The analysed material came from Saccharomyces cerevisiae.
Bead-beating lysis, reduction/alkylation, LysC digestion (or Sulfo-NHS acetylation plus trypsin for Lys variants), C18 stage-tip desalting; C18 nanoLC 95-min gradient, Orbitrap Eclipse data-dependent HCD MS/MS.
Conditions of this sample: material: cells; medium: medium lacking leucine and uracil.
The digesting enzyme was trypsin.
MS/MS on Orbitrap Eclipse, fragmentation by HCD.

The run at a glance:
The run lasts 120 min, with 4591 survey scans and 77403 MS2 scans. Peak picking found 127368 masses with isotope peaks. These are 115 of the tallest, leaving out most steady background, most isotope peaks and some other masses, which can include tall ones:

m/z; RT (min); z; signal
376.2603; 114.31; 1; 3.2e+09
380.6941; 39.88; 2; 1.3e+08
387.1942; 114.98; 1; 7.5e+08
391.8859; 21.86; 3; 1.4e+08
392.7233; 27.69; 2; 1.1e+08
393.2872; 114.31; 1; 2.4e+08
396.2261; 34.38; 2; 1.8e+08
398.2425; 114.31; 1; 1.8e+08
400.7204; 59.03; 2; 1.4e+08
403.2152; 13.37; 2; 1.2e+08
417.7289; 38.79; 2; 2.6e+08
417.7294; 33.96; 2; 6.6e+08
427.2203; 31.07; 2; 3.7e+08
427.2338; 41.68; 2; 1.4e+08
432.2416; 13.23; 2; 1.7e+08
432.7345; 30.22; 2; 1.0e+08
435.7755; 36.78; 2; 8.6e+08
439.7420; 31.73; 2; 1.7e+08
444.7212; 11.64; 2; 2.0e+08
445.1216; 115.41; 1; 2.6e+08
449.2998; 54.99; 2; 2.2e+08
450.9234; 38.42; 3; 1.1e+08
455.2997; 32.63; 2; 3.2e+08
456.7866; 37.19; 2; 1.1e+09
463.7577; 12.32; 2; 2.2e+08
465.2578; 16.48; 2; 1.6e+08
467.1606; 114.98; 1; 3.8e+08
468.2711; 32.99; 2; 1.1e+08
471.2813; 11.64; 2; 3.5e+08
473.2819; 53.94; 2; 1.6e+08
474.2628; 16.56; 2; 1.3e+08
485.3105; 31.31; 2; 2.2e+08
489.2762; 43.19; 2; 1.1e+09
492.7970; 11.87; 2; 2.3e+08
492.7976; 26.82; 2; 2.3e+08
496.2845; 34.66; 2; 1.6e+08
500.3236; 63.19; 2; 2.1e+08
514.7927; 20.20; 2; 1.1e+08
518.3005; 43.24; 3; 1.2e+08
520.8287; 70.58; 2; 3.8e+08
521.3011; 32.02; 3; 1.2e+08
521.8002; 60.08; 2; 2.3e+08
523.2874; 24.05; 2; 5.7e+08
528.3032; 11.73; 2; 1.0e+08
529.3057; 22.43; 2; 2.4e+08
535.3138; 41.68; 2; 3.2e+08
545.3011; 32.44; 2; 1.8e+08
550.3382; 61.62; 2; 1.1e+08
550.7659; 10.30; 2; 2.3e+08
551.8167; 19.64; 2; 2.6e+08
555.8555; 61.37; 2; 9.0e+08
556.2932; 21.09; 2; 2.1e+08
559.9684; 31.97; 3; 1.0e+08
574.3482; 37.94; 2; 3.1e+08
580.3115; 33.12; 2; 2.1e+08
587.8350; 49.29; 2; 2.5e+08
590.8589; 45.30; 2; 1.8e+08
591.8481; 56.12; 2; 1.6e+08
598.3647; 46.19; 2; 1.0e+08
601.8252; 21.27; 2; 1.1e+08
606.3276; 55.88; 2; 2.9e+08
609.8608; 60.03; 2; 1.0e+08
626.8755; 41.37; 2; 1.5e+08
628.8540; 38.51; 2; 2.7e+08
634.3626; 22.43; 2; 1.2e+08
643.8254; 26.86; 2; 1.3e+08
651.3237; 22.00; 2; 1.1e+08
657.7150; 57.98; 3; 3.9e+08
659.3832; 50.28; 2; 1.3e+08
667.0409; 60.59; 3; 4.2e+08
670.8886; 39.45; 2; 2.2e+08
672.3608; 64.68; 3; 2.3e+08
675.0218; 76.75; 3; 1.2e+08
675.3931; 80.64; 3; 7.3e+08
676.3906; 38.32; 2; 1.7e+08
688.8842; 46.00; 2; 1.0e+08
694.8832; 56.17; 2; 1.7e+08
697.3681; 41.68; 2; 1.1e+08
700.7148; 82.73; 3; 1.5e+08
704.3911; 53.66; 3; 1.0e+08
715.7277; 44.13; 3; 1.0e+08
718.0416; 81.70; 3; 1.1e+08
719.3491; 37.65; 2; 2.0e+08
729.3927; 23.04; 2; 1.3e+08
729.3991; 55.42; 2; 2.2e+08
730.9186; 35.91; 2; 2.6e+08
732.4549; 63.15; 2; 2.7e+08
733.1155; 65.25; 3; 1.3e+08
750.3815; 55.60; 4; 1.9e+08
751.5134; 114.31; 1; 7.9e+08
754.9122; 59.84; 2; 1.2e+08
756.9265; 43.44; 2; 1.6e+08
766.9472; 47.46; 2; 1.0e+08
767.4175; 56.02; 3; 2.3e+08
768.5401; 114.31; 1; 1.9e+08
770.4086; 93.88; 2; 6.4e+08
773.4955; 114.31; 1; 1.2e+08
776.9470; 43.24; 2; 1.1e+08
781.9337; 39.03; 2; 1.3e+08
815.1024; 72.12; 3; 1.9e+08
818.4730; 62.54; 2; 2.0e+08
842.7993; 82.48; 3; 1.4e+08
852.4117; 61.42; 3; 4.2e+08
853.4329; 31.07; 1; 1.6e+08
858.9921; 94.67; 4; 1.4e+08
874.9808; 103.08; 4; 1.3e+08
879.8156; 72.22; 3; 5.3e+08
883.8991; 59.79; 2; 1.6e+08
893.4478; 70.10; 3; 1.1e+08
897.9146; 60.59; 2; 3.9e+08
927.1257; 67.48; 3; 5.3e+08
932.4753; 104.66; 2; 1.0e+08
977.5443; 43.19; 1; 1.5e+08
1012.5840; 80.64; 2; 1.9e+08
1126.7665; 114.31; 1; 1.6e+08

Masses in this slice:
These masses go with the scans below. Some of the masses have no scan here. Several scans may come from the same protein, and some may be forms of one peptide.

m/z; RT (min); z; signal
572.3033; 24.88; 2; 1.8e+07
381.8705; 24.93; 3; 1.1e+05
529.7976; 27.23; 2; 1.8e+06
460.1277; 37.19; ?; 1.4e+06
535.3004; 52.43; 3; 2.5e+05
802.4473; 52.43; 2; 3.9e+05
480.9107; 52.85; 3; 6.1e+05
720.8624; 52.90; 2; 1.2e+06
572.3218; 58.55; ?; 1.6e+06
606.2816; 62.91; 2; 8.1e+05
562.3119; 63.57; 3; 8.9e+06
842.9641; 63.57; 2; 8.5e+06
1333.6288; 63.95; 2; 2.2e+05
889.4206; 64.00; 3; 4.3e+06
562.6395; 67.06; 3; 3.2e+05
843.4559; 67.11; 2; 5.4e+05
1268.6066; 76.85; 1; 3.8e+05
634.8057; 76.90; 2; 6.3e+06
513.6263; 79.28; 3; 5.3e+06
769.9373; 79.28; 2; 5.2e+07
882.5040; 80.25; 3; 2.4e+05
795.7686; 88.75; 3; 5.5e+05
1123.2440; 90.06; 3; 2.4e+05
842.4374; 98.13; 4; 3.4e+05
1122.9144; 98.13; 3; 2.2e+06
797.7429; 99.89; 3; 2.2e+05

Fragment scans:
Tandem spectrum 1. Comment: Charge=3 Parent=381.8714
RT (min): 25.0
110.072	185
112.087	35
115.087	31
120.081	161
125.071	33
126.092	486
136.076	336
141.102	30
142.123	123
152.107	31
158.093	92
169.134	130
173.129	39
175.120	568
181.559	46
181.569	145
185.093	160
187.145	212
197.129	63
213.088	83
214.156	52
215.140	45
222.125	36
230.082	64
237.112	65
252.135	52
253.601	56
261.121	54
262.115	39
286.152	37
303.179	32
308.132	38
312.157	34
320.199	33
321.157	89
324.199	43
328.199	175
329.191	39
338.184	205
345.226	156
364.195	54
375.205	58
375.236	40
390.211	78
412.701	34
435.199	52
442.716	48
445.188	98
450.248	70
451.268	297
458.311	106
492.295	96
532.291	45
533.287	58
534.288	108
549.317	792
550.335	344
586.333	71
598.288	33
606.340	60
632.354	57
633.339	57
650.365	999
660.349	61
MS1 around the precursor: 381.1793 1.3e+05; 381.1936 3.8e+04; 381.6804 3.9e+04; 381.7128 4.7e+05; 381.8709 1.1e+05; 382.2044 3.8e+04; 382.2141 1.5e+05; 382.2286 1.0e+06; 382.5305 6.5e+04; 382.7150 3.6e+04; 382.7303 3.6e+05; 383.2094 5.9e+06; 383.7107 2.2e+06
Labelled peaks: {"y1": 175.12, "y2": 303.18, "y3": 390.21, "y5": 586.33, "b3": 445.19, "y1-NH3": 158.09, "y2-NH3": 286.15, "b7-NH3^2+": 412.70, "immonium R-NH3": 112.09, "immonium K(ac)-NH3": 126.09}
Best match: C[Carbamidomethyl]NK[Acetyl]IPVSQR
Reliability: 85%
Protein: 2-isopropylmalate synthase (LEU4, P06208)

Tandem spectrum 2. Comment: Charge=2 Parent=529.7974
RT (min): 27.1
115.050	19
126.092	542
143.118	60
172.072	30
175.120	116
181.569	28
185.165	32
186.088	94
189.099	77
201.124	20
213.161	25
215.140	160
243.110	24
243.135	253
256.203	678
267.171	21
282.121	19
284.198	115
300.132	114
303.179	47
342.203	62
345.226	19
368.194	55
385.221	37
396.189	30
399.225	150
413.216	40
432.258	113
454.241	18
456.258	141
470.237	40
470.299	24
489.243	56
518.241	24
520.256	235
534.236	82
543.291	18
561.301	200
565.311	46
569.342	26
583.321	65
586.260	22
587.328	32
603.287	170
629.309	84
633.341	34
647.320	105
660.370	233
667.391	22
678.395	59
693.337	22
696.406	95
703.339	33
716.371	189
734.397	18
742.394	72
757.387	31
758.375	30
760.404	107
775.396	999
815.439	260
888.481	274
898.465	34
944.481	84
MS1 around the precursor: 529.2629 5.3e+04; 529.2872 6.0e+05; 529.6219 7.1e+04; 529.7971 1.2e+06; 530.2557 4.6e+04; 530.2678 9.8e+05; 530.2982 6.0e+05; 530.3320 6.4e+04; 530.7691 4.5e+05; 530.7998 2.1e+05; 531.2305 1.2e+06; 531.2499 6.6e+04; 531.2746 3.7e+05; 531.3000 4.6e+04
Labelled peaks: {"y1": 175.12, "y2": 345.23, "y3": 432.26, "y4": 561.30, "y5": 660.37, "y6": 775.40, "y7": 888.48, "b2": 284.20, "b3": 399.23, "y4-H2O": 543.29, "y6-H2O": 757.39, "y6-NH3": 758.38, "b2-NH3": 267.17, "a1": 143.12, "a2": 256.20, "immonium K(ac)-NH3": 126.09}
Best match: K[Acetyl]LDVESK[Acetyl]R
Reliability: 90%
Protein: Lysophosphatidic acid:oleoyl-CoA acyltransferase 1 (LOA1, Q06508)

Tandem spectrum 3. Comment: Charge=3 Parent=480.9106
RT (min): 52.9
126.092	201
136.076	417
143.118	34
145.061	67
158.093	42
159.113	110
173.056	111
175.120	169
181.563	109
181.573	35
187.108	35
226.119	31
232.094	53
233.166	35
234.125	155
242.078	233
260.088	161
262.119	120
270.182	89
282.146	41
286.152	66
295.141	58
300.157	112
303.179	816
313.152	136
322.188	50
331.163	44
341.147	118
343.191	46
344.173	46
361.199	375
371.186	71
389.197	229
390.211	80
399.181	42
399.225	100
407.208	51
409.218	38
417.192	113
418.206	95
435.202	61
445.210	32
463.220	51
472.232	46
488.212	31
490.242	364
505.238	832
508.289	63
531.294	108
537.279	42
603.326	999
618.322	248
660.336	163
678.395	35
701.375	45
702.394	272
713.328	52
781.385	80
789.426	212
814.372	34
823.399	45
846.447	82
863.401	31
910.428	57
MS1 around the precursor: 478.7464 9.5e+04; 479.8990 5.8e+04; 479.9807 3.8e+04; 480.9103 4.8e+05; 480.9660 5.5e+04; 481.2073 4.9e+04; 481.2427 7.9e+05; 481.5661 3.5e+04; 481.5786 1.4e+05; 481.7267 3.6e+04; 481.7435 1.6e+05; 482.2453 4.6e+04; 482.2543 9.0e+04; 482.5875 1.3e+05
Labelled peaks: {"y1": 175.12, "y2": 303.18, "y3": 418.21, "y4": 505.24, "y5": 618.32, "y6": 781.39, "y7": 910.43, "b2": 262.12, "b4": 531.29, "b5": 660.34, "b6": 823.40, "y1-NH3": 158.09, "y2-NH3": 286.15, "y4-NH3": 488.21, "a2": 234.13, "internal-VK[Acetyl]E": 399.23, "internal-K[Acetyl]EY-H2O": 445.21, "internal-K[Acetyl]EY": 463.22, "immonium K(ac)-NH3": 126.09, "immonium Y": 136.08, "immonium K(ac)": 143.12}
Best match: NFVK[Acetyl]EYISDQR
Reliability: 99%
Protein: Lysophosphatidic acid:oleoyl-CoA acyltransferase 1 (LOA1, Q06508)

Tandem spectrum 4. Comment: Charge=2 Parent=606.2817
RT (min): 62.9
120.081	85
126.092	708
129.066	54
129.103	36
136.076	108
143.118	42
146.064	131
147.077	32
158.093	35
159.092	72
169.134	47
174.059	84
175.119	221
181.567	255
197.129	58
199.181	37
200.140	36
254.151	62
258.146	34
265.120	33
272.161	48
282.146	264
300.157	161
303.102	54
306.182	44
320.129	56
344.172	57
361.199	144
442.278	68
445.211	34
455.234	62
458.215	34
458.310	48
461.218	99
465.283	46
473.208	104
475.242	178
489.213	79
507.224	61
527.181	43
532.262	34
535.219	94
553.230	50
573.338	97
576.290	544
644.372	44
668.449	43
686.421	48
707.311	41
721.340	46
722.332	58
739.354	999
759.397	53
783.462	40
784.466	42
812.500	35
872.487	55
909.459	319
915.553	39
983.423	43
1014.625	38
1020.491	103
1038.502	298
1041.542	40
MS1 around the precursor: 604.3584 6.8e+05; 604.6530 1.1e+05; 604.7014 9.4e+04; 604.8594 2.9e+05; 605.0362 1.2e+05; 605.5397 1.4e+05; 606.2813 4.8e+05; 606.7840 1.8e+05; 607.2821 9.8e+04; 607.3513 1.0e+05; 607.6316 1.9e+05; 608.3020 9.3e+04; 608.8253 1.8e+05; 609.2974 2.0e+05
Labelled peaks: {"y1": 175.12, "y2": 361.20, "y3": 475.24, "y4": 576.29, "y5": 739.35, "y6": 909.46, "y6^2+": 455.23, "y7": 1038.50, "b1": 174.06, "b2": 303.10, "b3": 473.21, "y1-NH3": 158.09, "y2-NH3": 344.17, "y3-NH3": 458.22, "y5-H2O": 721.34, "y5-NH3": 722.33, "y7-H2O": 1020.49, "a1": 146.06, "a3": 445.21, "internal-YT": 265.12, "internal-EK[Acetyl]-CO": 272.16, "internal-EK[Acetyl]-H2O": 282.15, "internal-EK[Acetyl]": 300.16, "immonium K(ac)-NH3": 126.09, "immonium Y": 136.08, "immonium K(ac)": 143.12, "immonium W": 159.09}
Best match: [Acetyl]-MEK[Acetyl]YTNWR
Reliability: 99%
Protein: Lysophosphatidic acid:oleoyl-CoA acyltransferase 1 (LOA1, Q06508)

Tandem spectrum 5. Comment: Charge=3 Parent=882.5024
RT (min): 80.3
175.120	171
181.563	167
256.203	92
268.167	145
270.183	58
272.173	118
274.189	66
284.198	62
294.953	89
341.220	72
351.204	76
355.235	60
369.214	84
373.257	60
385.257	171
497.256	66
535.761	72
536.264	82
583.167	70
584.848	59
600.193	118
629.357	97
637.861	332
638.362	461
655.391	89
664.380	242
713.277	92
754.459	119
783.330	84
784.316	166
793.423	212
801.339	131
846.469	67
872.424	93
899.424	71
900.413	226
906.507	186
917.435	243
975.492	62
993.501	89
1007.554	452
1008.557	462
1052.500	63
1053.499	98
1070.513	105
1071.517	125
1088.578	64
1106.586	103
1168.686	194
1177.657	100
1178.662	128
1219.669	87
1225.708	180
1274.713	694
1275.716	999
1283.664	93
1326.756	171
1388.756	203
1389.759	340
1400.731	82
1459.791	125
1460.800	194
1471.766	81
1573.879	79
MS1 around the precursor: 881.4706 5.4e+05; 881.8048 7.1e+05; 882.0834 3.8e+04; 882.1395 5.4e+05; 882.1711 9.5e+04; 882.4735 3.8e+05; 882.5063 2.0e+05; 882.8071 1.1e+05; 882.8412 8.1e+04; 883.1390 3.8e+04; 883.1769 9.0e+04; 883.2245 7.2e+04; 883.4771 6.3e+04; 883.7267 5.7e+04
Labelled peaks: none
Best match: not identified

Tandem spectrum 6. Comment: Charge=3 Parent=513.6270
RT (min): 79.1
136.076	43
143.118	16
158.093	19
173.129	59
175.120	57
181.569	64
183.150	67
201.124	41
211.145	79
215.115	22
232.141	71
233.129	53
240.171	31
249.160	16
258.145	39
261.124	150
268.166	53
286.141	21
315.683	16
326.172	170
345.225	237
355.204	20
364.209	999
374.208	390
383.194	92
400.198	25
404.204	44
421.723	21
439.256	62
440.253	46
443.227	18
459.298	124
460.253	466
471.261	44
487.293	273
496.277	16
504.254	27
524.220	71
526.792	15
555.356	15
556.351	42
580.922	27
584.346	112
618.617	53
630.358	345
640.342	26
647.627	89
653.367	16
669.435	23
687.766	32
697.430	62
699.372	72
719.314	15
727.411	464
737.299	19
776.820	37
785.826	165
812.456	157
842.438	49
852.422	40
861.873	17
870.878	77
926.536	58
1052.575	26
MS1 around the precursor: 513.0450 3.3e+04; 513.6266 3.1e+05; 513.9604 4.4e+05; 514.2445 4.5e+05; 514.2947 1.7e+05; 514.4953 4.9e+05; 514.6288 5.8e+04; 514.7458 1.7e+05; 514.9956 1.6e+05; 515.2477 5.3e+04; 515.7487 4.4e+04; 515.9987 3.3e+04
Labelled peaks: {"y1": 175.12, "y2": 232.14, "y3": 345.23, "y4": 460.25, "y5": 630.36, "y5^2+": 315.68, "y6": 727.41, "y6^2+": 364.21, "y7": 842.44, "y7^2+": 421.72, "y9": 1052.58, "y9^2+": 526.79, "b2": 211.15, "b3": 374.21, "b4": 487.29, "b5": 584.35, "b6": 697.43, "b7": 812.46, "y1-NH3": 158.09, "y2-NH3": 215.12, "y4-NH3": 443.23, "y6-H2O^2+": 355.20, "a2": 183.15, "a4": 459.30, "a5": 556.35, "a6": 669.44, "internal-PY-CO": 233.13, "internal-PK[Acetyl]-CO": 240.17, "internal-K[Acetyl]D-CO": 258.15, "internal-PY": 261.12, "internal-PK[Acetyl]": 268.17, "internal-K[Acetyl]D": 286.14, "internal-PLD": 326.17, "internal-DPK[Acetyl]": 383.19, "internal-LPLD": 439.26, "internal-PYLP": 471.26, "internal-LDPK[Acetyl]": 496.28, "internal-PYLPLD": 699.37, "immonium Y": 136.08, "immonium K(ac)": 143.12}
Best match: IPYLPLDPK[Acetyl]DIGR
Reliability: 99%
Protein: 2-isopropylmalate synthase (LEU4, P06208) (or a close relative)

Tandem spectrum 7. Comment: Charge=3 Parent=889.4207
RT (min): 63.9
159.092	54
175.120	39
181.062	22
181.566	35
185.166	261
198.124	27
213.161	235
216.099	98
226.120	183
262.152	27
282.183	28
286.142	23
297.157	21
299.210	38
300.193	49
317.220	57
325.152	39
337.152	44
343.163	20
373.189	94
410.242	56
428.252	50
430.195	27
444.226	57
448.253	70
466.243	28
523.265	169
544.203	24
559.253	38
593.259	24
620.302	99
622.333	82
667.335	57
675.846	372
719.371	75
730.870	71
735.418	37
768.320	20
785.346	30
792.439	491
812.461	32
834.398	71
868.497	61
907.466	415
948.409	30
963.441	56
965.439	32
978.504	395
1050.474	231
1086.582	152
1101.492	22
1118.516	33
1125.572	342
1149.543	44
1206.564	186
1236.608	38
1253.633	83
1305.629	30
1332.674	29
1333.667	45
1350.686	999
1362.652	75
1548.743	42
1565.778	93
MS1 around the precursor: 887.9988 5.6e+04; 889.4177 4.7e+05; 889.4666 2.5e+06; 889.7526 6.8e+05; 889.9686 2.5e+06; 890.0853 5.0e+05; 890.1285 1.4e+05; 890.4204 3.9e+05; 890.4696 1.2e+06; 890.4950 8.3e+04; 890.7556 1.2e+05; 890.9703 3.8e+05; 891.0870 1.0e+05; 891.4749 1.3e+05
Labelled peaks: {"y1": 175.12, "y4": 448.25, "y6": 620.30, "y7": 719.37, "y8": 834.40, "y9": 963.44, "y10": 1050.47, "y11": 1149.54, "y12": 1206.56, "y13": 1305.63, "y14": 1362.65, "y15": 1548.74, "b5": 544.20, "b7": 785.35, "b8": 948.41, "b9": 1118.52, "b7-NH3": 768.32, "b9-NH3": 1101.49, "b17-H2O^2+": 965.44, "immonium W": 159.09}
Best match: NADNEK[Acetyl]AYK[Acetyl]WGVGVSEDVGDSSVR
Reliability: 80%
Protein: 2-isopropylmalate synthase (LEU4, P06208), if the peptide is right

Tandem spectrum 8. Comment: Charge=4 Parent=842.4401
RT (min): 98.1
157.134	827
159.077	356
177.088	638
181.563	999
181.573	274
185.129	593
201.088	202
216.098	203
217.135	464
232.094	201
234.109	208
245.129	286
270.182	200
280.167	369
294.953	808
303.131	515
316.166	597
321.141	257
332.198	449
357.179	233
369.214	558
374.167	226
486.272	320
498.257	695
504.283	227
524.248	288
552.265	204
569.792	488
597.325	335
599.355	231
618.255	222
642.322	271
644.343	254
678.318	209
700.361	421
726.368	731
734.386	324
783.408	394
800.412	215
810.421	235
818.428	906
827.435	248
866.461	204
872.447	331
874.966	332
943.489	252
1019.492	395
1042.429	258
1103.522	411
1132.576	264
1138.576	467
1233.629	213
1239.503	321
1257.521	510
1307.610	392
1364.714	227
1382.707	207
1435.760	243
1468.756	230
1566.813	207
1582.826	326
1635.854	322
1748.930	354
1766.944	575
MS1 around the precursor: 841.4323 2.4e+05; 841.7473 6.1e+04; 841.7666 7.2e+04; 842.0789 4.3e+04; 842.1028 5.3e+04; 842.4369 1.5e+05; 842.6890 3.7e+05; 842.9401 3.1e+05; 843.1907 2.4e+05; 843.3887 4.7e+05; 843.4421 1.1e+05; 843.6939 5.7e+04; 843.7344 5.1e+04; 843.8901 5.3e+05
Labelled peaks: {"y2": 177.09, "y3": 234.11, "y4": 321.14, "b2": 185.13, "b3": 332.20, "b5": 504.28, "b14^2+": 734.39, "b16^2+": 827.44, "b17": 1766.94, "y2-H2O": 159.08, "y3-H2O": 216.10, "y4-H2O": 303.13, "y5-H2O": 374.17, "b5-H2O": 486.27, "b6-H2O": 599.36, "b16-H2O": 1635.85, "b16-H2O^2+": 818.43, "b17-H2O": 1748.93, "b17-H2O^2+": 874.97, "a2": 157.13, "internal-SGS": 232.09, "internal-EGK[Acetyl]": 357.18, "internal-PSLA": 369.21, "internal-PSLAE": 498.26, "internal-PSLAEV": 597.33}
Best match: AIFATINNIIHSGDVSIPSLAEVEGK[Acetyl]NAAASGSA
Reliability: 90%
Protein: 2-isopropylmalate synthase (LEU4, P06208)

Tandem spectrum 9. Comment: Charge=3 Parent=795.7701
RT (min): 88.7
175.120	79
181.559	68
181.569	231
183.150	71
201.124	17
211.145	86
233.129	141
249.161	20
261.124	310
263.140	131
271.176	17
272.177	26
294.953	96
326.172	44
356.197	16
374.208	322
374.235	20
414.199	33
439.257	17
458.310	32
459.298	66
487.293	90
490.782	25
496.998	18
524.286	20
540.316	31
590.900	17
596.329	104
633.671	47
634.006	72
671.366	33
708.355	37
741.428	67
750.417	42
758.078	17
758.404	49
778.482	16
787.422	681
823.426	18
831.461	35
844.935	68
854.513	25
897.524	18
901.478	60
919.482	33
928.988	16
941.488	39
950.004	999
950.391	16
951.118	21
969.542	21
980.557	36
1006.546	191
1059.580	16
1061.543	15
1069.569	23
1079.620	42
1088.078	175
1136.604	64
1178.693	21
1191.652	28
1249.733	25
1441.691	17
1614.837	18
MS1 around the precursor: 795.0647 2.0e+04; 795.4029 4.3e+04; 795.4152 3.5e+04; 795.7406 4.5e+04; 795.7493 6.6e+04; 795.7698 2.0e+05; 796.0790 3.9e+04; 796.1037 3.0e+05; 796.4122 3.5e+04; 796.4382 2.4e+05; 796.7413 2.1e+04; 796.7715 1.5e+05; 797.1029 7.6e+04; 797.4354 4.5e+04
Against scan 6, the neutral mass is about 846.43 Da heavier. Shared peaks include that scan's b2, b3, b4 and y1. Shifted by that mass, divided by the ion's charge: scan 6's y3 to 1191.65 (y10 here), y6^2+ to 787.42 (y13^2+ here), y7^2+ to 844.94 (y14^2+ here), y9^2+ to 950.00 (y16^2+ here).
Labelled peaks: {"y1": 175.12, "y4": 458.31, "y6": 750.42, "y10": 1191.65, "y10^2+": 596.33, "y13^2+": 787.42, "y14^2+": 844.94, "y15^2+": 901.48, "y16^2+": 950.00, "y17^2+": 1006.55, "y17^3+": 671.37, "y18^2+": 1088.08, "y19^2+": 1136.60, "y19^3+": 758.08, "b2": 211.15, "b3": 374.21, "b4": 487.29, "b9": 1079.62, "b9^2+": 540.32, "y2-NH3": 271.18, "y9-NH3": 1061.54, "y16-NH3^2+": 941.49, "b3-H2O": 356.20, "a2": 183.15, "a4": 459.30, "internal-PY-CO": 233.13, "internal-PY": 261.12, "internal-PLD": 326.17, "internal-LPLD": 439.26, "internal-PLDPK[Acetyl]D": 708.36}
Best match: IPYLPLDPK[Acetyl]DIGRDYEAVIR
Reliability: 99%
Protein: 2-isopropylmalate synthase (LEU4, P06208) (or a close relative)

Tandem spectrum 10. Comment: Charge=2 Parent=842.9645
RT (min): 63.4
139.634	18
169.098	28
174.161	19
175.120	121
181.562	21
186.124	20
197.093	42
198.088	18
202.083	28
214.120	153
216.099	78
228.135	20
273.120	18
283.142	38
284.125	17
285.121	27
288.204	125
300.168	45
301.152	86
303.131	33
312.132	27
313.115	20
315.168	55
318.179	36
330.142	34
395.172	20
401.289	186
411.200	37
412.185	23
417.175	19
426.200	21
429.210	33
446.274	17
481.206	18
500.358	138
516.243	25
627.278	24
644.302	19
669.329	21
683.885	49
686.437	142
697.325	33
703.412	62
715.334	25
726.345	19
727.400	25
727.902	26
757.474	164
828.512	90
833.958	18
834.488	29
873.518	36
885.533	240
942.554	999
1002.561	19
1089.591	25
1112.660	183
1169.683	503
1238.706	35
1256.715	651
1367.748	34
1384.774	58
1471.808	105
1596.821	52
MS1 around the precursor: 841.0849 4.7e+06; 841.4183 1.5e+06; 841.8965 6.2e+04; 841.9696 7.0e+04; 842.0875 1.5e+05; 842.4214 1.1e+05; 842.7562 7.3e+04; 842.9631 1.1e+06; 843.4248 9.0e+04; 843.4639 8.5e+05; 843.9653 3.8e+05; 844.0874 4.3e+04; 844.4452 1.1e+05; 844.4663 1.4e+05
Labelled peaks: {"y1": 175.12, "y2": 288.20, "y3": 401.29, "y4": 500.36, "y5": 686.44, "y6": 757.47, "y7": 828.51, "y8": 885.53, "y9": 942.55, "y10": 1112.66, "y11": 1169.68, "y12": 1256.72, "y13": 1384.77, "y14": 1471.81, "b2": 214.12, "b3": 301.15, "b4": 429.21, "b5": 516.24, "y12-H2O": 1238.71, "y13-NH3": 1367.75, "y13-H2O^2+": 683.89, "y14-H2O^2+": 727.40, "b2-NH3": 197.09, "b3-H2O": 283.14, "b3-NH3": 284.13, "b4-H2O": 411.20, "b4-NH3": 412.19, "b7-NH3": 726.35, "a2": 186.12, "p-H2O^2+": 833.96, "internal-SQ-H2O": 198.09, "internal-NS": 202.08, "internal-SQ": 216.10, "internal-GK[Acetyl]": 228.14, "internal-QSG": 273.12, "internal-SQS-H2O": 285.12, "internal-SQS": 303.13, "internal-NSQ-H2O": 312.13, "internal-SGK[Acetyl]": 315.17, "internal-NSQ": 330.14, "internal-NSQS": 417.18, "y14-H2O^2+ M+1": 727.90}
Best match: VNSQSGK[Acetyl]GGAAWVILR
Reliability: 99%
Protein: 2-isopropylmalate synthase (LEU4, P06208)

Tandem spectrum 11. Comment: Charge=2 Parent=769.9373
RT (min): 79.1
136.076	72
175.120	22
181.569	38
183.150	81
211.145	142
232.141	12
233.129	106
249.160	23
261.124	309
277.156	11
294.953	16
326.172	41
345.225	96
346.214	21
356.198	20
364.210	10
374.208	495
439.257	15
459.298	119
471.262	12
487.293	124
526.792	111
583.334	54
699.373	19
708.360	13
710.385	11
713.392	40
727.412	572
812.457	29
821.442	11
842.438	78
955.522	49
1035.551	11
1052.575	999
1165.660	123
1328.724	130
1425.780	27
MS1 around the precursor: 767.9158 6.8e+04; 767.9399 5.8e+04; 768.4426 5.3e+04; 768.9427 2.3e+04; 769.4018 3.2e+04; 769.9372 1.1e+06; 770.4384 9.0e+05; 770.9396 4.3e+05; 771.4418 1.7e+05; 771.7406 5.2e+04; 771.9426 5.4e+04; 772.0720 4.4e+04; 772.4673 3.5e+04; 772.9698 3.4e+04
The same neutral mass as scan 6, at another charge and at about the same time. The peaks in common include that scan's y1, y2, y3, y6, y6^2+, y7, y9 and y9^2+.
Labelled peaks: {"y1": 175.12, "y2": 232.14, "y3": 345.23, "y6": 727.41, "y6^2+": 364.21, "y7": 842.44, "y8": 955.52, "y9": 1052.58, "y9^2+": 526.79, "y10": 1165.66, "y10^2+": 583.33, "y11": 1328.72, "y12": 1425.78, "y12^2+": 713.39, "b2": 211.15, "b3": 374.21, "b4": 487.29, "b7": 812.46, "y6-NH3": 710.39, "y9-NH3": 1035.55, "b3-H2O": 356.20, "a2": 183.15, "a3": 346.21, "a4": 459.30, "internal-PY-CO": 233.13, "internal-YL-CO": 249.16, "internal-PY": 261.12, "internal-YL": 277.16, "internal-PLD": 326.17, "internal-LPLD": 439.26, "internal-PYLP": 471.26, "internal-PYLPLD": 699.37, "internal-PLDPK[Acetyl]D": 708.36, "immonium Y": 136.08}
Best match: IPYLPLDPK[Acetyl]DIGR
Reliability: 99%
Protein: 2-isopropylmalate synthase (LEU4, P06208) (or a close relative)

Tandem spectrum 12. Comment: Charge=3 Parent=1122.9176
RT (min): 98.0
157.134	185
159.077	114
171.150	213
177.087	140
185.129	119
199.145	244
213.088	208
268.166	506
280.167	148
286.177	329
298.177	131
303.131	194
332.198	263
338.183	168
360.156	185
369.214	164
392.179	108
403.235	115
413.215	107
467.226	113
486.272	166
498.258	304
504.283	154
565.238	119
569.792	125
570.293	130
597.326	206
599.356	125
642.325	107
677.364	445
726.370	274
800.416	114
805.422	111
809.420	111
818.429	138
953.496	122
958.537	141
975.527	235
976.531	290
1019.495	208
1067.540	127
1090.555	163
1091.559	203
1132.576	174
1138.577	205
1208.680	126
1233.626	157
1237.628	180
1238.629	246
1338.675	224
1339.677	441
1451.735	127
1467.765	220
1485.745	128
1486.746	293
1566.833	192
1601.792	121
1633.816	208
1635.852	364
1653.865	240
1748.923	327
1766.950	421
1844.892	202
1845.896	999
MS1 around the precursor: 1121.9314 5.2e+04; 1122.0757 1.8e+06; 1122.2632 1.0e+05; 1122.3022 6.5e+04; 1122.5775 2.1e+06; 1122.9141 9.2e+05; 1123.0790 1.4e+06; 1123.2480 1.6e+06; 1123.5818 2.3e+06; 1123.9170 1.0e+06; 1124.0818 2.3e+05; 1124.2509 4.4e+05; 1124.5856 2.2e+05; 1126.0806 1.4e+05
The same neutral mass as scan 8, at another charge and at about the same time. Recurring here: that scan's b2, b3, b5, b17 and y2.
Labelled peaks: {"y2": 177.09, "y5": 392.18, "b2": 185.13, "b3": 332.20, "b4": 403.24, "b5": 504.28, "b9": 958.54, "b11": 1208.68, "b14": 1467.77, "b15": 1566.83, "b16": 1653.87, "b17": 1766.95, "y2-H2O": 159.08, "y4-H2O": 303.13, "b5-H2O": 486.27, "b6-H2O": 599.36, "b16-H2O": 1635.85, "b16-H2O^2+": 818.43, "b17-H2O": 1748.92, "a2": 157.13, "internal-ATI-H2O": 268.17, "internal-SIP-H2O": 280.17, "internal-ATI": 286.18, "internal-SIP": 298.18, "internal-IHS": 338.18, "internal-PSLA": 369.21, "internal-GK[Acetyl]NA": 413.22, "internal-PSLAE": 498.26, "internal-PSLAEV": 597.33}
Best match: AIFATINNIIHSGDVSIPSLAEVEGK[Acetyl]NAAASGSA
Reliability: 90%
Protein: 2-isopropylmalate synthase (LEU4, P06208)

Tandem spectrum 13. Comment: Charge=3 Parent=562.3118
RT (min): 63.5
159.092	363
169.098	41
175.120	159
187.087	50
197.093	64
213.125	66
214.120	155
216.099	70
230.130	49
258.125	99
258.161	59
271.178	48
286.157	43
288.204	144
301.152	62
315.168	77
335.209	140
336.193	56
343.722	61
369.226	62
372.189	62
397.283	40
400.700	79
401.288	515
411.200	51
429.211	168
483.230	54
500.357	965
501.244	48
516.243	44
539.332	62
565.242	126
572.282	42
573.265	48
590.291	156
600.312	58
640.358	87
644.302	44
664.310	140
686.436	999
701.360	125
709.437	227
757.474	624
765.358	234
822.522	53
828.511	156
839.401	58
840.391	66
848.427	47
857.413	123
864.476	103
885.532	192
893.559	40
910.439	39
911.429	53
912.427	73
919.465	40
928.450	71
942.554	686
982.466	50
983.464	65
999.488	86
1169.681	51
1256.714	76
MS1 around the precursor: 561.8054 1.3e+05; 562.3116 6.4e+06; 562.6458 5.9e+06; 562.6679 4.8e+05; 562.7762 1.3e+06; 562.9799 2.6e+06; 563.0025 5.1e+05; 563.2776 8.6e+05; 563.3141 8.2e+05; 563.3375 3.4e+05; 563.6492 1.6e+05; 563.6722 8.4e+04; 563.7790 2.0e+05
The same neutral mass as scan 10, in a different charge state and at about the same time. Recurring here: scan 10's y4, y5, y6, y7, y8, y9, y11 and y12.
Labelled peaks: {"y1": 175.12, "y2": 288.20, "y3": 401.29, "y4": 500.36, "y5": 686.44, "y5^2+": 343.72, "y6": 757.47, "y7": 828.51, "y8": 885.53, "y9": 942.55, "y11": 1169.68, "y12": 1256.71, "b2": 214.12, "b3": 301.15, "b4": 429.21, "b5": 516.24, "b6": 573.27, "b7^2+": 372.19, "b8^2+": 400.70, "b9": 857.41, "b10": 928.45, "b11": 999.49, "y2-NH3": 271.18, "y5-NH3^2+": 335.21, "b2-NH3": 197.09, "b4-H2O": 411.20, "b9-H2O": 839.40, "b9-NH3": 840.39, "b10-H2O": 910.44, "b10-NH3": 911.43, "b11-NH3": 982.47, "internal-SQ": 216.10, "internal-AW-CO": 230.13, "internal-AW": 258.13, "internal-WV-CO": 258.16, "internal-WV": 286.16, "internal-SGK[Acetyl]": 315.17, "immonium W": 159.09}
Best match: VNSQSGK[Acetyl]GGAAWVILR
Reliability: 99%
Protein: 2-isopropylmalate synthase (LEU4, P06208)

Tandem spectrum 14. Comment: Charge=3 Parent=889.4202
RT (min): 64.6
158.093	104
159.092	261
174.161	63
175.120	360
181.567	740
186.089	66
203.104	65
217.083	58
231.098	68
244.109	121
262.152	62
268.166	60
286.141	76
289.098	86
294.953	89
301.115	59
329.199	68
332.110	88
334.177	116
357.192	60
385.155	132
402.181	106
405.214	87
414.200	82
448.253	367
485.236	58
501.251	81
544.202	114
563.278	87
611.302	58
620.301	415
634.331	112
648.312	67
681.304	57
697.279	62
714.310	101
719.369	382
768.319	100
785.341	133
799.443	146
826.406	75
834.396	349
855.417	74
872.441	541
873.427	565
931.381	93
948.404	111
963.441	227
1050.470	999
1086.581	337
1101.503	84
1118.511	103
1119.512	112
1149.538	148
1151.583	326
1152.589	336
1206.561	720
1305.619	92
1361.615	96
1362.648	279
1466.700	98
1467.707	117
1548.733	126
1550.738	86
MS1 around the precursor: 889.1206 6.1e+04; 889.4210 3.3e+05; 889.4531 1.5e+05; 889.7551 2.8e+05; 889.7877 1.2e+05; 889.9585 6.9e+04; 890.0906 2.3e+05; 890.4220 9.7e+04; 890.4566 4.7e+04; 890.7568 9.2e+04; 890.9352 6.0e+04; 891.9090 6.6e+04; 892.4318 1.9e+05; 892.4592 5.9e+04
Labelled peaks: {"y1": 175.12, "y4": 448.25, "y5": 563.28, "y6": 620.30, "y7": 719.37, "y8": 834.40, "y9": 963.44, "y10": 1050.47, "y11": 1149.54, "y12": 1206.56, "y13": 1305.62, "y14": 1362.65, "y15": 1548.73, "b2": 186.09, "b3": 301.12, "b5": 544.20, "b6": 714.31, "b7": 785.34, "b8": 948.40, "b9": 1118.51, "b11": 1361.62, "b11^2+": 681.30, "b6-NH3": 697.28, "b7-NH3": 768.32, "b8-NH3": 931.38, "a2": 158.09, "internal-SE": 217.08, "internal-WG": 244.11, "internal-K[Acetyl]W-CO": 329.20, "internal-SED": 332.11, "internal-YK[Acetyl]": 334.18, "internal-K[Acetyl]W": 357.19, "internal-K[Acetyl]AY": 405.21, "internal-NEK[Acetyl]": 414.20, "internal-NEK[Acetyl]A": 485.24, "immonium W": 159.09, "b9 M+1": 1119.51}
Best match: NADNEK[Acetyl]AYK[Acetyl]WGVGVSEDVGDSSVR
Reliability: 90%
Protein: 2-isopropylmalate synthase (LEU4, P06208)

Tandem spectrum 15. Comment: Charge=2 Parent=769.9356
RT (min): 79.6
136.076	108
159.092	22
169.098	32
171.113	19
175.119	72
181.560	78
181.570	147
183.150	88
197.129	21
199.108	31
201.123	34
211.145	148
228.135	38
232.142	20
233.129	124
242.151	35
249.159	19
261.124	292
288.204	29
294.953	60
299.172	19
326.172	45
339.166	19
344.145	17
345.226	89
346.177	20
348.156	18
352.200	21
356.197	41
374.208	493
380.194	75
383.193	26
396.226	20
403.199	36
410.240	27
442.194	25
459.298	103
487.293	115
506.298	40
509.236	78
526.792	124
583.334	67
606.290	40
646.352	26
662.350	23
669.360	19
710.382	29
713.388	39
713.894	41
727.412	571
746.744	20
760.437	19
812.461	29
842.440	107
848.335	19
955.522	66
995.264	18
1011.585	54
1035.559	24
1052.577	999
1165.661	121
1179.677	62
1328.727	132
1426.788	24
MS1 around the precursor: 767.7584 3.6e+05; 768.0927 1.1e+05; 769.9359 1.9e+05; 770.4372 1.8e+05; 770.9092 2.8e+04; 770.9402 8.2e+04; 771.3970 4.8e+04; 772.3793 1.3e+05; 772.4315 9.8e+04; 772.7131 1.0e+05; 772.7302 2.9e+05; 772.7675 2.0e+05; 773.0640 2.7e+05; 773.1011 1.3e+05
Same neutral mass as scan 6, in a different charge state and at about the same time. Shared peaks include that scan's b7, y1, y2, y3, y6, y7, y9 and y9^2+.
Labelled peaks: {"y1": 175.12, "y2": 232.14, "y3": 345.23, "y6": 727.41, "y7": 842.44, "y8": 955.52, "y9": 1052.58, "y9^2+": 526.79, "y10": 1165.66, "y10^2+": 583.33, "y11": 1328.73, "y12^2+": 713.39, "b2": 211.15, "b3": 374.21, "b4": 487.29, "b7": 812.46, "y6-NH3": 710.38, "y9-NH3": 1035.56, "b3-H2O": 356.20, "a2": 183.15, "a4": 459.30, "internal-IG": 171.11, "internal-PY-CO": 233.13, "internal-PY": 261.12, "internal-PLD": 326.17, "internal-DPK[Acetyl]": 383.19, "immonium Y": 136.08, "y12^2+ M+1": 713.89}
Best match: IPYLPLDPK[Acetyl]DIGR
Reliability: 99%
Protein: 2-isopropylmalate synthase (LEU4, P06208) (or a close relative)

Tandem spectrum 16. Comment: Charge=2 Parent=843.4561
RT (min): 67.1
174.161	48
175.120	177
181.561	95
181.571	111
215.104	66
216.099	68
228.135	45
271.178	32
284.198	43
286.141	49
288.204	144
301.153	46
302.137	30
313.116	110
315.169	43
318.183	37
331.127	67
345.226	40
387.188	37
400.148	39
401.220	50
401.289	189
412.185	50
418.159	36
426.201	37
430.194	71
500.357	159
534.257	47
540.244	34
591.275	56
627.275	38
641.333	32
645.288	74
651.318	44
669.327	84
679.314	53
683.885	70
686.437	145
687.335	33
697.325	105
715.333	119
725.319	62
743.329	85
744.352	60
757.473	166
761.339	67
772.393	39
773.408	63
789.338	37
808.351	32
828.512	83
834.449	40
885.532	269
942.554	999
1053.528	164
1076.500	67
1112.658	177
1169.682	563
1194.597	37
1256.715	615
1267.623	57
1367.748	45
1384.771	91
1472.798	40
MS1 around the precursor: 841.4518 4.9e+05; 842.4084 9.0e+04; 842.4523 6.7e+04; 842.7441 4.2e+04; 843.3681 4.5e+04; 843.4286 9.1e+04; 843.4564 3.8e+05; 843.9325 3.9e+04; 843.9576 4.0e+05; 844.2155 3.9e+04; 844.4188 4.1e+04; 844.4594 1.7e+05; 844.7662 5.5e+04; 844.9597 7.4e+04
Compared with scan 10, this peptide measures about 0.98 Da heavier. Recurring here: scan 10's y2, y3, y4, y5, y6, y7, y8 and y9. Moved by the same mass: scan 10's y14 to 1472.80.
Labelled peaks: {"y1": 175.12, "y2": 288.20, "y3": 401.29, "y4": 500.36, "y5": 686.44, "y6": 757.47, "y7": 828.51, "y8": 885.53, "y9": 942.55, "y14": 1472.80, "b3": 301.15, "y2-NH3": 271.18, "y13-H2O": 1367.75, "b4-NH3": 412.19, "b13-H2O": 1267.62, "p-H2O^2+": 834.45, "internal-SQ": 216.10}
Best match: VNSQSGK[Carbamyl]GGAAWVILR
Reliability: 90%
Protein: 2-isopropylmalate synthase (LEU4, P06208)

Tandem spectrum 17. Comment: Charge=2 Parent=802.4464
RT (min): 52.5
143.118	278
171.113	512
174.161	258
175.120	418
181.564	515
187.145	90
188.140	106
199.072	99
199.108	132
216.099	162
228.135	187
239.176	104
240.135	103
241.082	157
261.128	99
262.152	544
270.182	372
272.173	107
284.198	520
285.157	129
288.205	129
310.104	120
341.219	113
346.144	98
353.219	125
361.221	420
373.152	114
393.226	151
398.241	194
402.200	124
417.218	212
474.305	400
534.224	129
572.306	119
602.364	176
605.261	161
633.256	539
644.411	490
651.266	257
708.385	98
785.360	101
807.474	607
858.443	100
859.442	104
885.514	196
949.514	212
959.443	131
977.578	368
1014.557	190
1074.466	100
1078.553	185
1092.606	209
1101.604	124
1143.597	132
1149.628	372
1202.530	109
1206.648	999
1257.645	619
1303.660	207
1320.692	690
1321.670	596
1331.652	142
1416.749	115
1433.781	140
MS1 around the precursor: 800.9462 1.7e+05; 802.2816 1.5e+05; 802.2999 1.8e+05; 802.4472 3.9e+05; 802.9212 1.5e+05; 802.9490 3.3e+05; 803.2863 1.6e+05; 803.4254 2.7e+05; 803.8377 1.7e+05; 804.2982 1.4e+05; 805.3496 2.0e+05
Labelled peaks: {"y1": 175.12, "y2": 262.15, "y3": 361.22, "y4": 474.31, "y5": 644.41, "y6": 807.47, "y7": 977.58, "y8": 1092.61, "y9": 1149.63, "y10": 1206.65, "y11": 1320.69, "y12": 1433.78, "b2": 171.11, "b3": 284.20, "b4": 398.24, "y11-NH3": 1303.66, "y12-NH3": 1416.75, "y12-H2O^2+": 708.39, "a2": 143.12, "internal-LN": 228.14, "internal-LNG": 285.16}
Best match: VALNGGDK[Acetyl]YK[Acetyl]LVSR
Reliability: 90%
Protein: Lysophosphatidic acid:oleoyl-CoA acyltransferase 1 (LOA1, Q06508)

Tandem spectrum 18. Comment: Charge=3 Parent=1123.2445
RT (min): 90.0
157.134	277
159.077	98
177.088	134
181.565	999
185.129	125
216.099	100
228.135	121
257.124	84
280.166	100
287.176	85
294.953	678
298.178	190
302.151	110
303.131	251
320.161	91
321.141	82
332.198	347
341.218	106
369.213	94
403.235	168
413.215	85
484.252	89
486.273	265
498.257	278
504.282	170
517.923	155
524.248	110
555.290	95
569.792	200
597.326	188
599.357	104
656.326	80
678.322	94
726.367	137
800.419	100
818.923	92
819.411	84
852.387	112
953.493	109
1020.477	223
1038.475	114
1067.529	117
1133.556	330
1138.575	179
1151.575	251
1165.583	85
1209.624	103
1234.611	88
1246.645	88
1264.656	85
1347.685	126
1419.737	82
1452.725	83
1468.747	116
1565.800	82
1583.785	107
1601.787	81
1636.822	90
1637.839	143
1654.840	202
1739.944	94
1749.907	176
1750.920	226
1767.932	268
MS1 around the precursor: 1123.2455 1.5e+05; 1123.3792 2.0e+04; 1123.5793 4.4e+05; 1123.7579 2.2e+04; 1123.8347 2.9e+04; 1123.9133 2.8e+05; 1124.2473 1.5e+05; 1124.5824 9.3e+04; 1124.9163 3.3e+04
Labelled peaks: {"y2": 177.09, "y4": 321.14, "b2": 185.13, "b3": 332.20, "b4": 403.24, "b5": 504.28, "b14": 1468.75, "b16": 1654.84, "b17": 1767.93, "y2-H2O": 159.08, "y3-H2O": 216.10, "y4-H2O": 303.13, "b5-H2O": 486.27, "b6-H2O": 599.36, "b14-NH3^2+": 726.37, "b16-H2O^2+": 818.92, "b16-NH3^2+": 819.41, "b17-H2O": 1749.91, "b17-NH3": 1750.92, "a2": 157.13, "a17": 1739.94, "internal-NAA": 257.12, "internal-SIP-H2O": 280.17, "internal-SIP": 298.18, "internal-FAT-H2O": 302.15, "internal-FAT": 320.16, "internal-NII": 341.22, "internal-PSLA": 369.21, "internal-GK[Acetyl]NA": 413.22, "internal-PSLAE": 498.26, "internal-PSLAEV": 597.33}
Best match: AIFATIN[Deamidated]NIIHSGDVSIPSLAEVEGK[Acetyl]NAAASGSA
Reliability: 45%
Runners-up: AIFATINN[Deamidated]IIHSGDVSIPSLAEVEGK[Acetyl]NAAASGSA [45%]
Protein: 2-isopropylmalate synthase (LEU4, P06208)

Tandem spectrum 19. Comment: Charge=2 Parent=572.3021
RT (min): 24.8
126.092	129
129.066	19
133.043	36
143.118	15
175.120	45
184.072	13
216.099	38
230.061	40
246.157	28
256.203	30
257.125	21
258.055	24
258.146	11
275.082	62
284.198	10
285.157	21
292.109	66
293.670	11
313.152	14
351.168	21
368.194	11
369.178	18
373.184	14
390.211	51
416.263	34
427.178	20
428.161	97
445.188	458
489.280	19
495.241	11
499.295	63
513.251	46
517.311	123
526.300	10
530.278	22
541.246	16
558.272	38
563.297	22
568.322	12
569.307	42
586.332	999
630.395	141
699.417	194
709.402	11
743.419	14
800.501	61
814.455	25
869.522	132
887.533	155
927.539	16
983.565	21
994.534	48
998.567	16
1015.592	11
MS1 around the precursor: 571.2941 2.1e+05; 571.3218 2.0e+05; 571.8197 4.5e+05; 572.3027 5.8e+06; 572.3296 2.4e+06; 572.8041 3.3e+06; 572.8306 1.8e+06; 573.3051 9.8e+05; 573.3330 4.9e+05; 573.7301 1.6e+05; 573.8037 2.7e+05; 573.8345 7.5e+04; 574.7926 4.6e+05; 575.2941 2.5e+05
Same neutral mass as scan 1, in a different charge state and at about the same time. Recurring here: that scan's b3, y1, y3 and y5.
Labelled peaks: {"y1": 175.12, "y3": 390.21, "y4": 489.28, "y5": 586.33, "y5^2+": 293.67, "y6": 699.42, "y7": 869.52, "y8": 983.57, "b2": 275.08, "b3": 445.19, "b4": 558.27, "y3-NH3": 373.18, "y5-H2O": 568.32, "y5-NH3": 569.31, "y5-NH3^2+": 285.16, "b2-NH3": 258.06, "b3-H2O": 427.18, "b3-NH3": 428.16, "b4-NH3": 541.25, "a1": 133.04, "a4": 530.28, "p-H2O^2+": 563.30, "internal-SQ": 216.10, "internal-K[Acetyl]I-CO": 256.20, "internal-K[Acetyl]I": 284.20, "immonium K(ac)-NH3": 126.09, "immonium K(ac)": 143.12}
Best match: C[Carbamidomethyl]NK[Acetyl]IPVSQR
Reliability: 99%
Protein: 2-isopropylmalate synthase (LEU4, P06208)

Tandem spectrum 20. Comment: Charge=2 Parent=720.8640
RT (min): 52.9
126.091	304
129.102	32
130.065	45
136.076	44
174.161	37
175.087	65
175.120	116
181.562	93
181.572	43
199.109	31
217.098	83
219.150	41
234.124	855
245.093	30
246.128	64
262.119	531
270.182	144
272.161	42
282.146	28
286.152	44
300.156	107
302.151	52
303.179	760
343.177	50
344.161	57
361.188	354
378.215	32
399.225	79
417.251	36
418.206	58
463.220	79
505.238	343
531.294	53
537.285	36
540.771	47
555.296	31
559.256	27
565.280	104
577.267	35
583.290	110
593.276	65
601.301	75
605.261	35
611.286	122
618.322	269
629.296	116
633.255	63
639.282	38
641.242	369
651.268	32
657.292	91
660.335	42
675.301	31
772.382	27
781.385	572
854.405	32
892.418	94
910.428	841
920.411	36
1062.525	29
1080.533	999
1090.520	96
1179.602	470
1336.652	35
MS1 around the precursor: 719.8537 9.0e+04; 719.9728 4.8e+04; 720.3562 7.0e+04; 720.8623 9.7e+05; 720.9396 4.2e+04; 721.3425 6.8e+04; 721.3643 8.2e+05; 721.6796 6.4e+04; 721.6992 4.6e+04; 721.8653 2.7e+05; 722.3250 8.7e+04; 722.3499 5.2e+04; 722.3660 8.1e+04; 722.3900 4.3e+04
The same neutral mass as scan 3, at another charge and at about the same time. The peaks in common include that scan's b5, y1, y2, y3, y4, y5, y6 and y7.
Labelled peaks: {"y1": 175.12, "y2": 303.18, "y3": 418.21, "y4": 505.24, "y5": 618.32, "y6": 781.39, "y7": 910.43, "y8": 1080.53, "y8^2+": 540.77, "y9": 1179.60, "b2": 262.12, "b3": 361.19, "b4": 531.29, "b5": 660.34, "y2-NH3": 286.15, "y5-NH3": 601.30, "y7-H2O": 892.42, "y8-H2O": 1062.53, "b2-NH3": 245.09, "b3-H2O": 343.18, "b3-NH3": 344.16, "a2": 234.12, "internal-VK[Acetyl]": 270.18, "internal-K[Acetyl]E-CO": 272.16, "internal-K[Acetyl]E-H2O": 282.15, "internal-K[Acetyl]E": 300.16, "internal-VK[Acetyl]E": 399.23, "internal-FVK[Acetyl]": 417.25, "internal-K[Acetyl]EY": 463.22, "immonium K(ac)-NH3": 126.09, "immonium Y": 136.08}
Best match: NFVK[Acetyl]EYISDQR
Reliability: 99%
Protein: Lysophosphatidic acid:oleoyl-CoA acyltransferase 1 (LOA1, Q06508)

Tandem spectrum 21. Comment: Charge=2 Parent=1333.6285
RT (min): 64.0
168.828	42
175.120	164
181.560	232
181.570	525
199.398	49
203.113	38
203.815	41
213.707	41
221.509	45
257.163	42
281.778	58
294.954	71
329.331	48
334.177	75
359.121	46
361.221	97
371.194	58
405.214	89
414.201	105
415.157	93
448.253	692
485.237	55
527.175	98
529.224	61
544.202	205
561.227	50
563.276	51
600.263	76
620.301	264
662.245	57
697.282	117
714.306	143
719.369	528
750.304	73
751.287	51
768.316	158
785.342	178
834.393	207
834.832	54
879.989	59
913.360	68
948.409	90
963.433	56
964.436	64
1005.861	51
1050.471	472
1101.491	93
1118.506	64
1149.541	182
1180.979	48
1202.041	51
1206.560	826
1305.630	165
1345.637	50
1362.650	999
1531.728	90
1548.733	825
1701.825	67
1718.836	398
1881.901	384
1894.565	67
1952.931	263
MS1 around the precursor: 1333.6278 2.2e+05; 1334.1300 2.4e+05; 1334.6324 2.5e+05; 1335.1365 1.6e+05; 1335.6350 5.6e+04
The same neutral mass as scan 14, at another charge. Shared peaks include that scan's y8, y9, y10, y11, y12, y13, y14 and y15.
Labelled peaks: {"y1": 175.12, "y3": 361.22, "y4": 448.25, "y5": 563.28, "y6": 620.30, "y7": 719.37, "y8": 834.39, "y9": 963.43, "y10": 1050.47, "y11": 1149.54, "y12": 1206.56, "y13": 1305.63, "y14": 1362.65, "y15": 1548.73, "y16": 1718.84, "y17": 1881.90, "y18": 1952.93, "b4": 415.16, "b5": 544.20, "b6": 714.31, "b7": 785.34, "b8": 948.41, "b9": 1118.51, "y2-NH3": 257.16, "y14-NH3": 1345.64, "y16-NH3": 1701.83, "b5-NH3": 527.18, "b6-NH3": 697.28, "b7-NH3": 768.32, "b9-NH3": 1101.49, "internal-YK[Acetyl]": 334.18, "internal-DNE": 359.12, "internal-EK[Acetyl]A": 371.19, "internal-K[Acetyl]AY": 405.21, "internal-NEK[Acetyl]": 414.20, "internal-NEK[Acetyl]A": 485.24, "internal-DNEK[Acetyl]": 529.22, "y9 M+1": 964.44}
Best match: NADNEK[Acetyl]AYK[Acetyl]WGVGVSEDVGDSSVR
Reliability: 90%
Protein: 2-isopropylmalate synthase (LEU4, P06208)

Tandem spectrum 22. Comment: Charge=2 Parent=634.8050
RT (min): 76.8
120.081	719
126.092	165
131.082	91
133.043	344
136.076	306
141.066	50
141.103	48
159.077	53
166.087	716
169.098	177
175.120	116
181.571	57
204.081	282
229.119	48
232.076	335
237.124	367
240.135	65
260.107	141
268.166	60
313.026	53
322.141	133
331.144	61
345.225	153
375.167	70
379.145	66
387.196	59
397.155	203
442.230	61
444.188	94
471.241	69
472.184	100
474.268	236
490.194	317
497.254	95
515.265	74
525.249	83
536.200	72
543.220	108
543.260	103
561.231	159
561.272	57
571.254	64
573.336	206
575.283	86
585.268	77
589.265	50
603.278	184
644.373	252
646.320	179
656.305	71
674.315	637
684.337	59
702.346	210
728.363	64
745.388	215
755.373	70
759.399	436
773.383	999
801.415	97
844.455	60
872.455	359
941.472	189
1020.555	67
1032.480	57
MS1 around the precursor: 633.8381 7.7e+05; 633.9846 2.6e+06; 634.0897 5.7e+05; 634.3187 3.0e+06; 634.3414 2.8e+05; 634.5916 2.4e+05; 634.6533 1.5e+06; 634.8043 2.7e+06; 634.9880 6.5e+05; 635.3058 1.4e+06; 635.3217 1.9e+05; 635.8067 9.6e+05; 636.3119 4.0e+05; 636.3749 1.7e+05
Labelled peaks: {"y1": 166.09, "y2": 237.12, "y3": 397.16, "b2": 169.10, "b6": 561.23, "b7": 674.32, "b8": 773.38, "b9": 872.46, "b10": 1032.48, "y3-H2O": 379.15, "b6-H2O": 543.22, "b7-H2O": 656.31, "b8-H2O": 755.37, "a2": 141.10, "a7": 646.32, "a8": 745.39, "a9": 844.46, "internal-C[Carbamidomethyl]A-CO": 204.08, "internal-DL": 229.12, "internal-C[Carbamidomethyl]A": 232.08, "internal-VC[Carbamidomethyl]": 260.11, "internal-VC[Carbamidomethyl]A": 331.14, "internal-PYGG": 375.17, "internal-PYGGD": 490.19, "internal-PYGGDL": 603.28, "immonium F": 120.08, "immonium C(cam)": 133.04, "immonium Y": 136.08}
Best match: APYGGDLVVC[Carbamidomethyl]AF
Reliability: 99%
Protein: 2-isopropylmalate synthase (LEU4, P06208)

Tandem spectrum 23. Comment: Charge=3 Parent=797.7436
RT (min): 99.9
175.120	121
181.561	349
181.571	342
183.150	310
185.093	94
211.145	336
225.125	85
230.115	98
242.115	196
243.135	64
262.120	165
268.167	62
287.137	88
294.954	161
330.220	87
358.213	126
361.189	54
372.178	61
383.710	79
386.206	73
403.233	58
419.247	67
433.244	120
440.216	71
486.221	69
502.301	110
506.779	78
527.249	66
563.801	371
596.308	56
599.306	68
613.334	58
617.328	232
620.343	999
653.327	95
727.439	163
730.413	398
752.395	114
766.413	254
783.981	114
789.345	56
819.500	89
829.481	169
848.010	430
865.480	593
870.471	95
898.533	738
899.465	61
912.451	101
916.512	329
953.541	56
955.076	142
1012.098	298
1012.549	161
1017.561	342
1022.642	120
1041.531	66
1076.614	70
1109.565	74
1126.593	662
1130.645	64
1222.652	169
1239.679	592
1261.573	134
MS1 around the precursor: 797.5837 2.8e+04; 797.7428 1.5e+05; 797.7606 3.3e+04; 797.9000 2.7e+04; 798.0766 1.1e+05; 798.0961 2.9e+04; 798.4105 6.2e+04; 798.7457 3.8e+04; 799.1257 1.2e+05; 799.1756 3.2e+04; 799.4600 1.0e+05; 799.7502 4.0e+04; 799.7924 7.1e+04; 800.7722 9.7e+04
Labelled peaks: {"y1": 175.12, "y3": 403.23, "y4": 502.30, "y5": 617.33, "y6": 730.41, "y7": 829.48, "y8": 916.51, "y9": 1017.56, "y10": 1130.65, "b2": 230.12, "b3": 287.14, "b4": 386.21, "b9": 912.45, "b12": 1261.57, "a4": 358.21, "internal-PNLD": 440.22}
Best match: TQGVSPNLDFSDLTSVLDVVER
Reliability: 99%
Protein: 2-isopropylmalate synthase (LEU4, P06208)

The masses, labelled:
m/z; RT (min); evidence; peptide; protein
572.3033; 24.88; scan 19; C[Carbamidomethyl]NK[Acetyl]IPVSQR; LEU4
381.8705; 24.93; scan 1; C[Carbamidomethyl]NK[Acetyl]IPVSQR; LEU4
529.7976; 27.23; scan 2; K[Acetyl]LDVESK[Acetyl]R; LOA1
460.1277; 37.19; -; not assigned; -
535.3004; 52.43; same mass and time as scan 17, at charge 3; VALNGGDK[Acetyl]YK[Acetyl]LVSR; LOA1
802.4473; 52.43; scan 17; VALNGGDK[Acetyl]YK[Acetyl]LVSR; LOA1
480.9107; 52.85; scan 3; NFVK[Acetyl]EYISDQR; LOA1
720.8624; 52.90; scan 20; NFVK[Acetyl]EYISDQR; LOA1
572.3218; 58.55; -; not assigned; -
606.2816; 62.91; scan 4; [Acetyl]-MEK[Acetyl]YTNWR; LOA1
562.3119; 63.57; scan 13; VNSQSGK[Acetyl]GGAAWVILR; LEU4
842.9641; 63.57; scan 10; VNSQSGK[Acetyl]GGAAWVILR; LEU4
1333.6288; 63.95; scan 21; NADNEK[Acetyl]AYK[Acetyl]WGVGVSEDVGDSSVR; LEU4
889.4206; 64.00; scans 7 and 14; NADNEK[Acetyl]AYK[Acetyl]WGVGVSEDVGDSSVR; LEU4
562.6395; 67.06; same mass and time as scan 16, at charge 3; VNSQSGK[Carbamyl]GGAAWVILR; LEU4
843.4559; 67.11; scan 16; VNSQSGK[Carbamyl]GGAAWVILR; LEU4
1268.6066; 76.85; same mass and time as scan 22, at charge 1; APYGGDLVVC[Carbamidomethyl]AF; LEU4
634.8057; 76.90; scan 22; APYGGDLVVC[Carbamidomethyl]AF; LEU4
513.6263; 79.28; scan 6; IPYLPLDPK[Acetyl]DIGR; LEU4 (or a close relative)
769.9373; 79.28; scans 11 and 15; IPYLPLDPK[Acetyl]DIGR; LEU4 (or a close relative)
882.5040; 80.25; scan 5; not assigned; -
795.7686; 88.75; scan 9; IPYLPLDPK[Acetyl]DIGRDYEAVIR; LEU4 (or a close relative)
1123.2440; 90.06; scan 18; AIFATIN[Deamidated]NIIHSGDVSIPSLAEVEGK[Acetyl]NAAASGSA (uncertain); LEU4
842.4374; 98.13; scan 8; AIFATINNIIHSGDVSIPSLAEVEGK[Acetyl]NAAASGSA; LEU4
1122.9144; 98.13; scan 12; AIFATINNIIHSGDVSIPSLAEVEGK[Acetyl]NAAASGSA; LEU4
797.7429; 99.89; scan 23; TQGVSPNLDFSDLTSVLDVVER; LEU4

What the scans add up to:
- Scans 1, 6, 8, 9, 10, 11, 12, 13, 14, 15, 16, 18, 19, 21, 22 and 23: 8 peptides of 2-isopropylmalate synthase (LEU4, P06208). These scans cover residues 323-365, 393-428 and 562-619 of its 619 residues. 2 of the peptides could also come from a close relative. Scan 7 may belong here too.
- Scans 2, 3, 4, 17 and 20: 4 peptides of Lysophosphatidic acid:oleoyl-CoA acyltransferase 1 (LOA1, Q06508). These scans cover residues 1-8 and 264-296 of its 300 residues.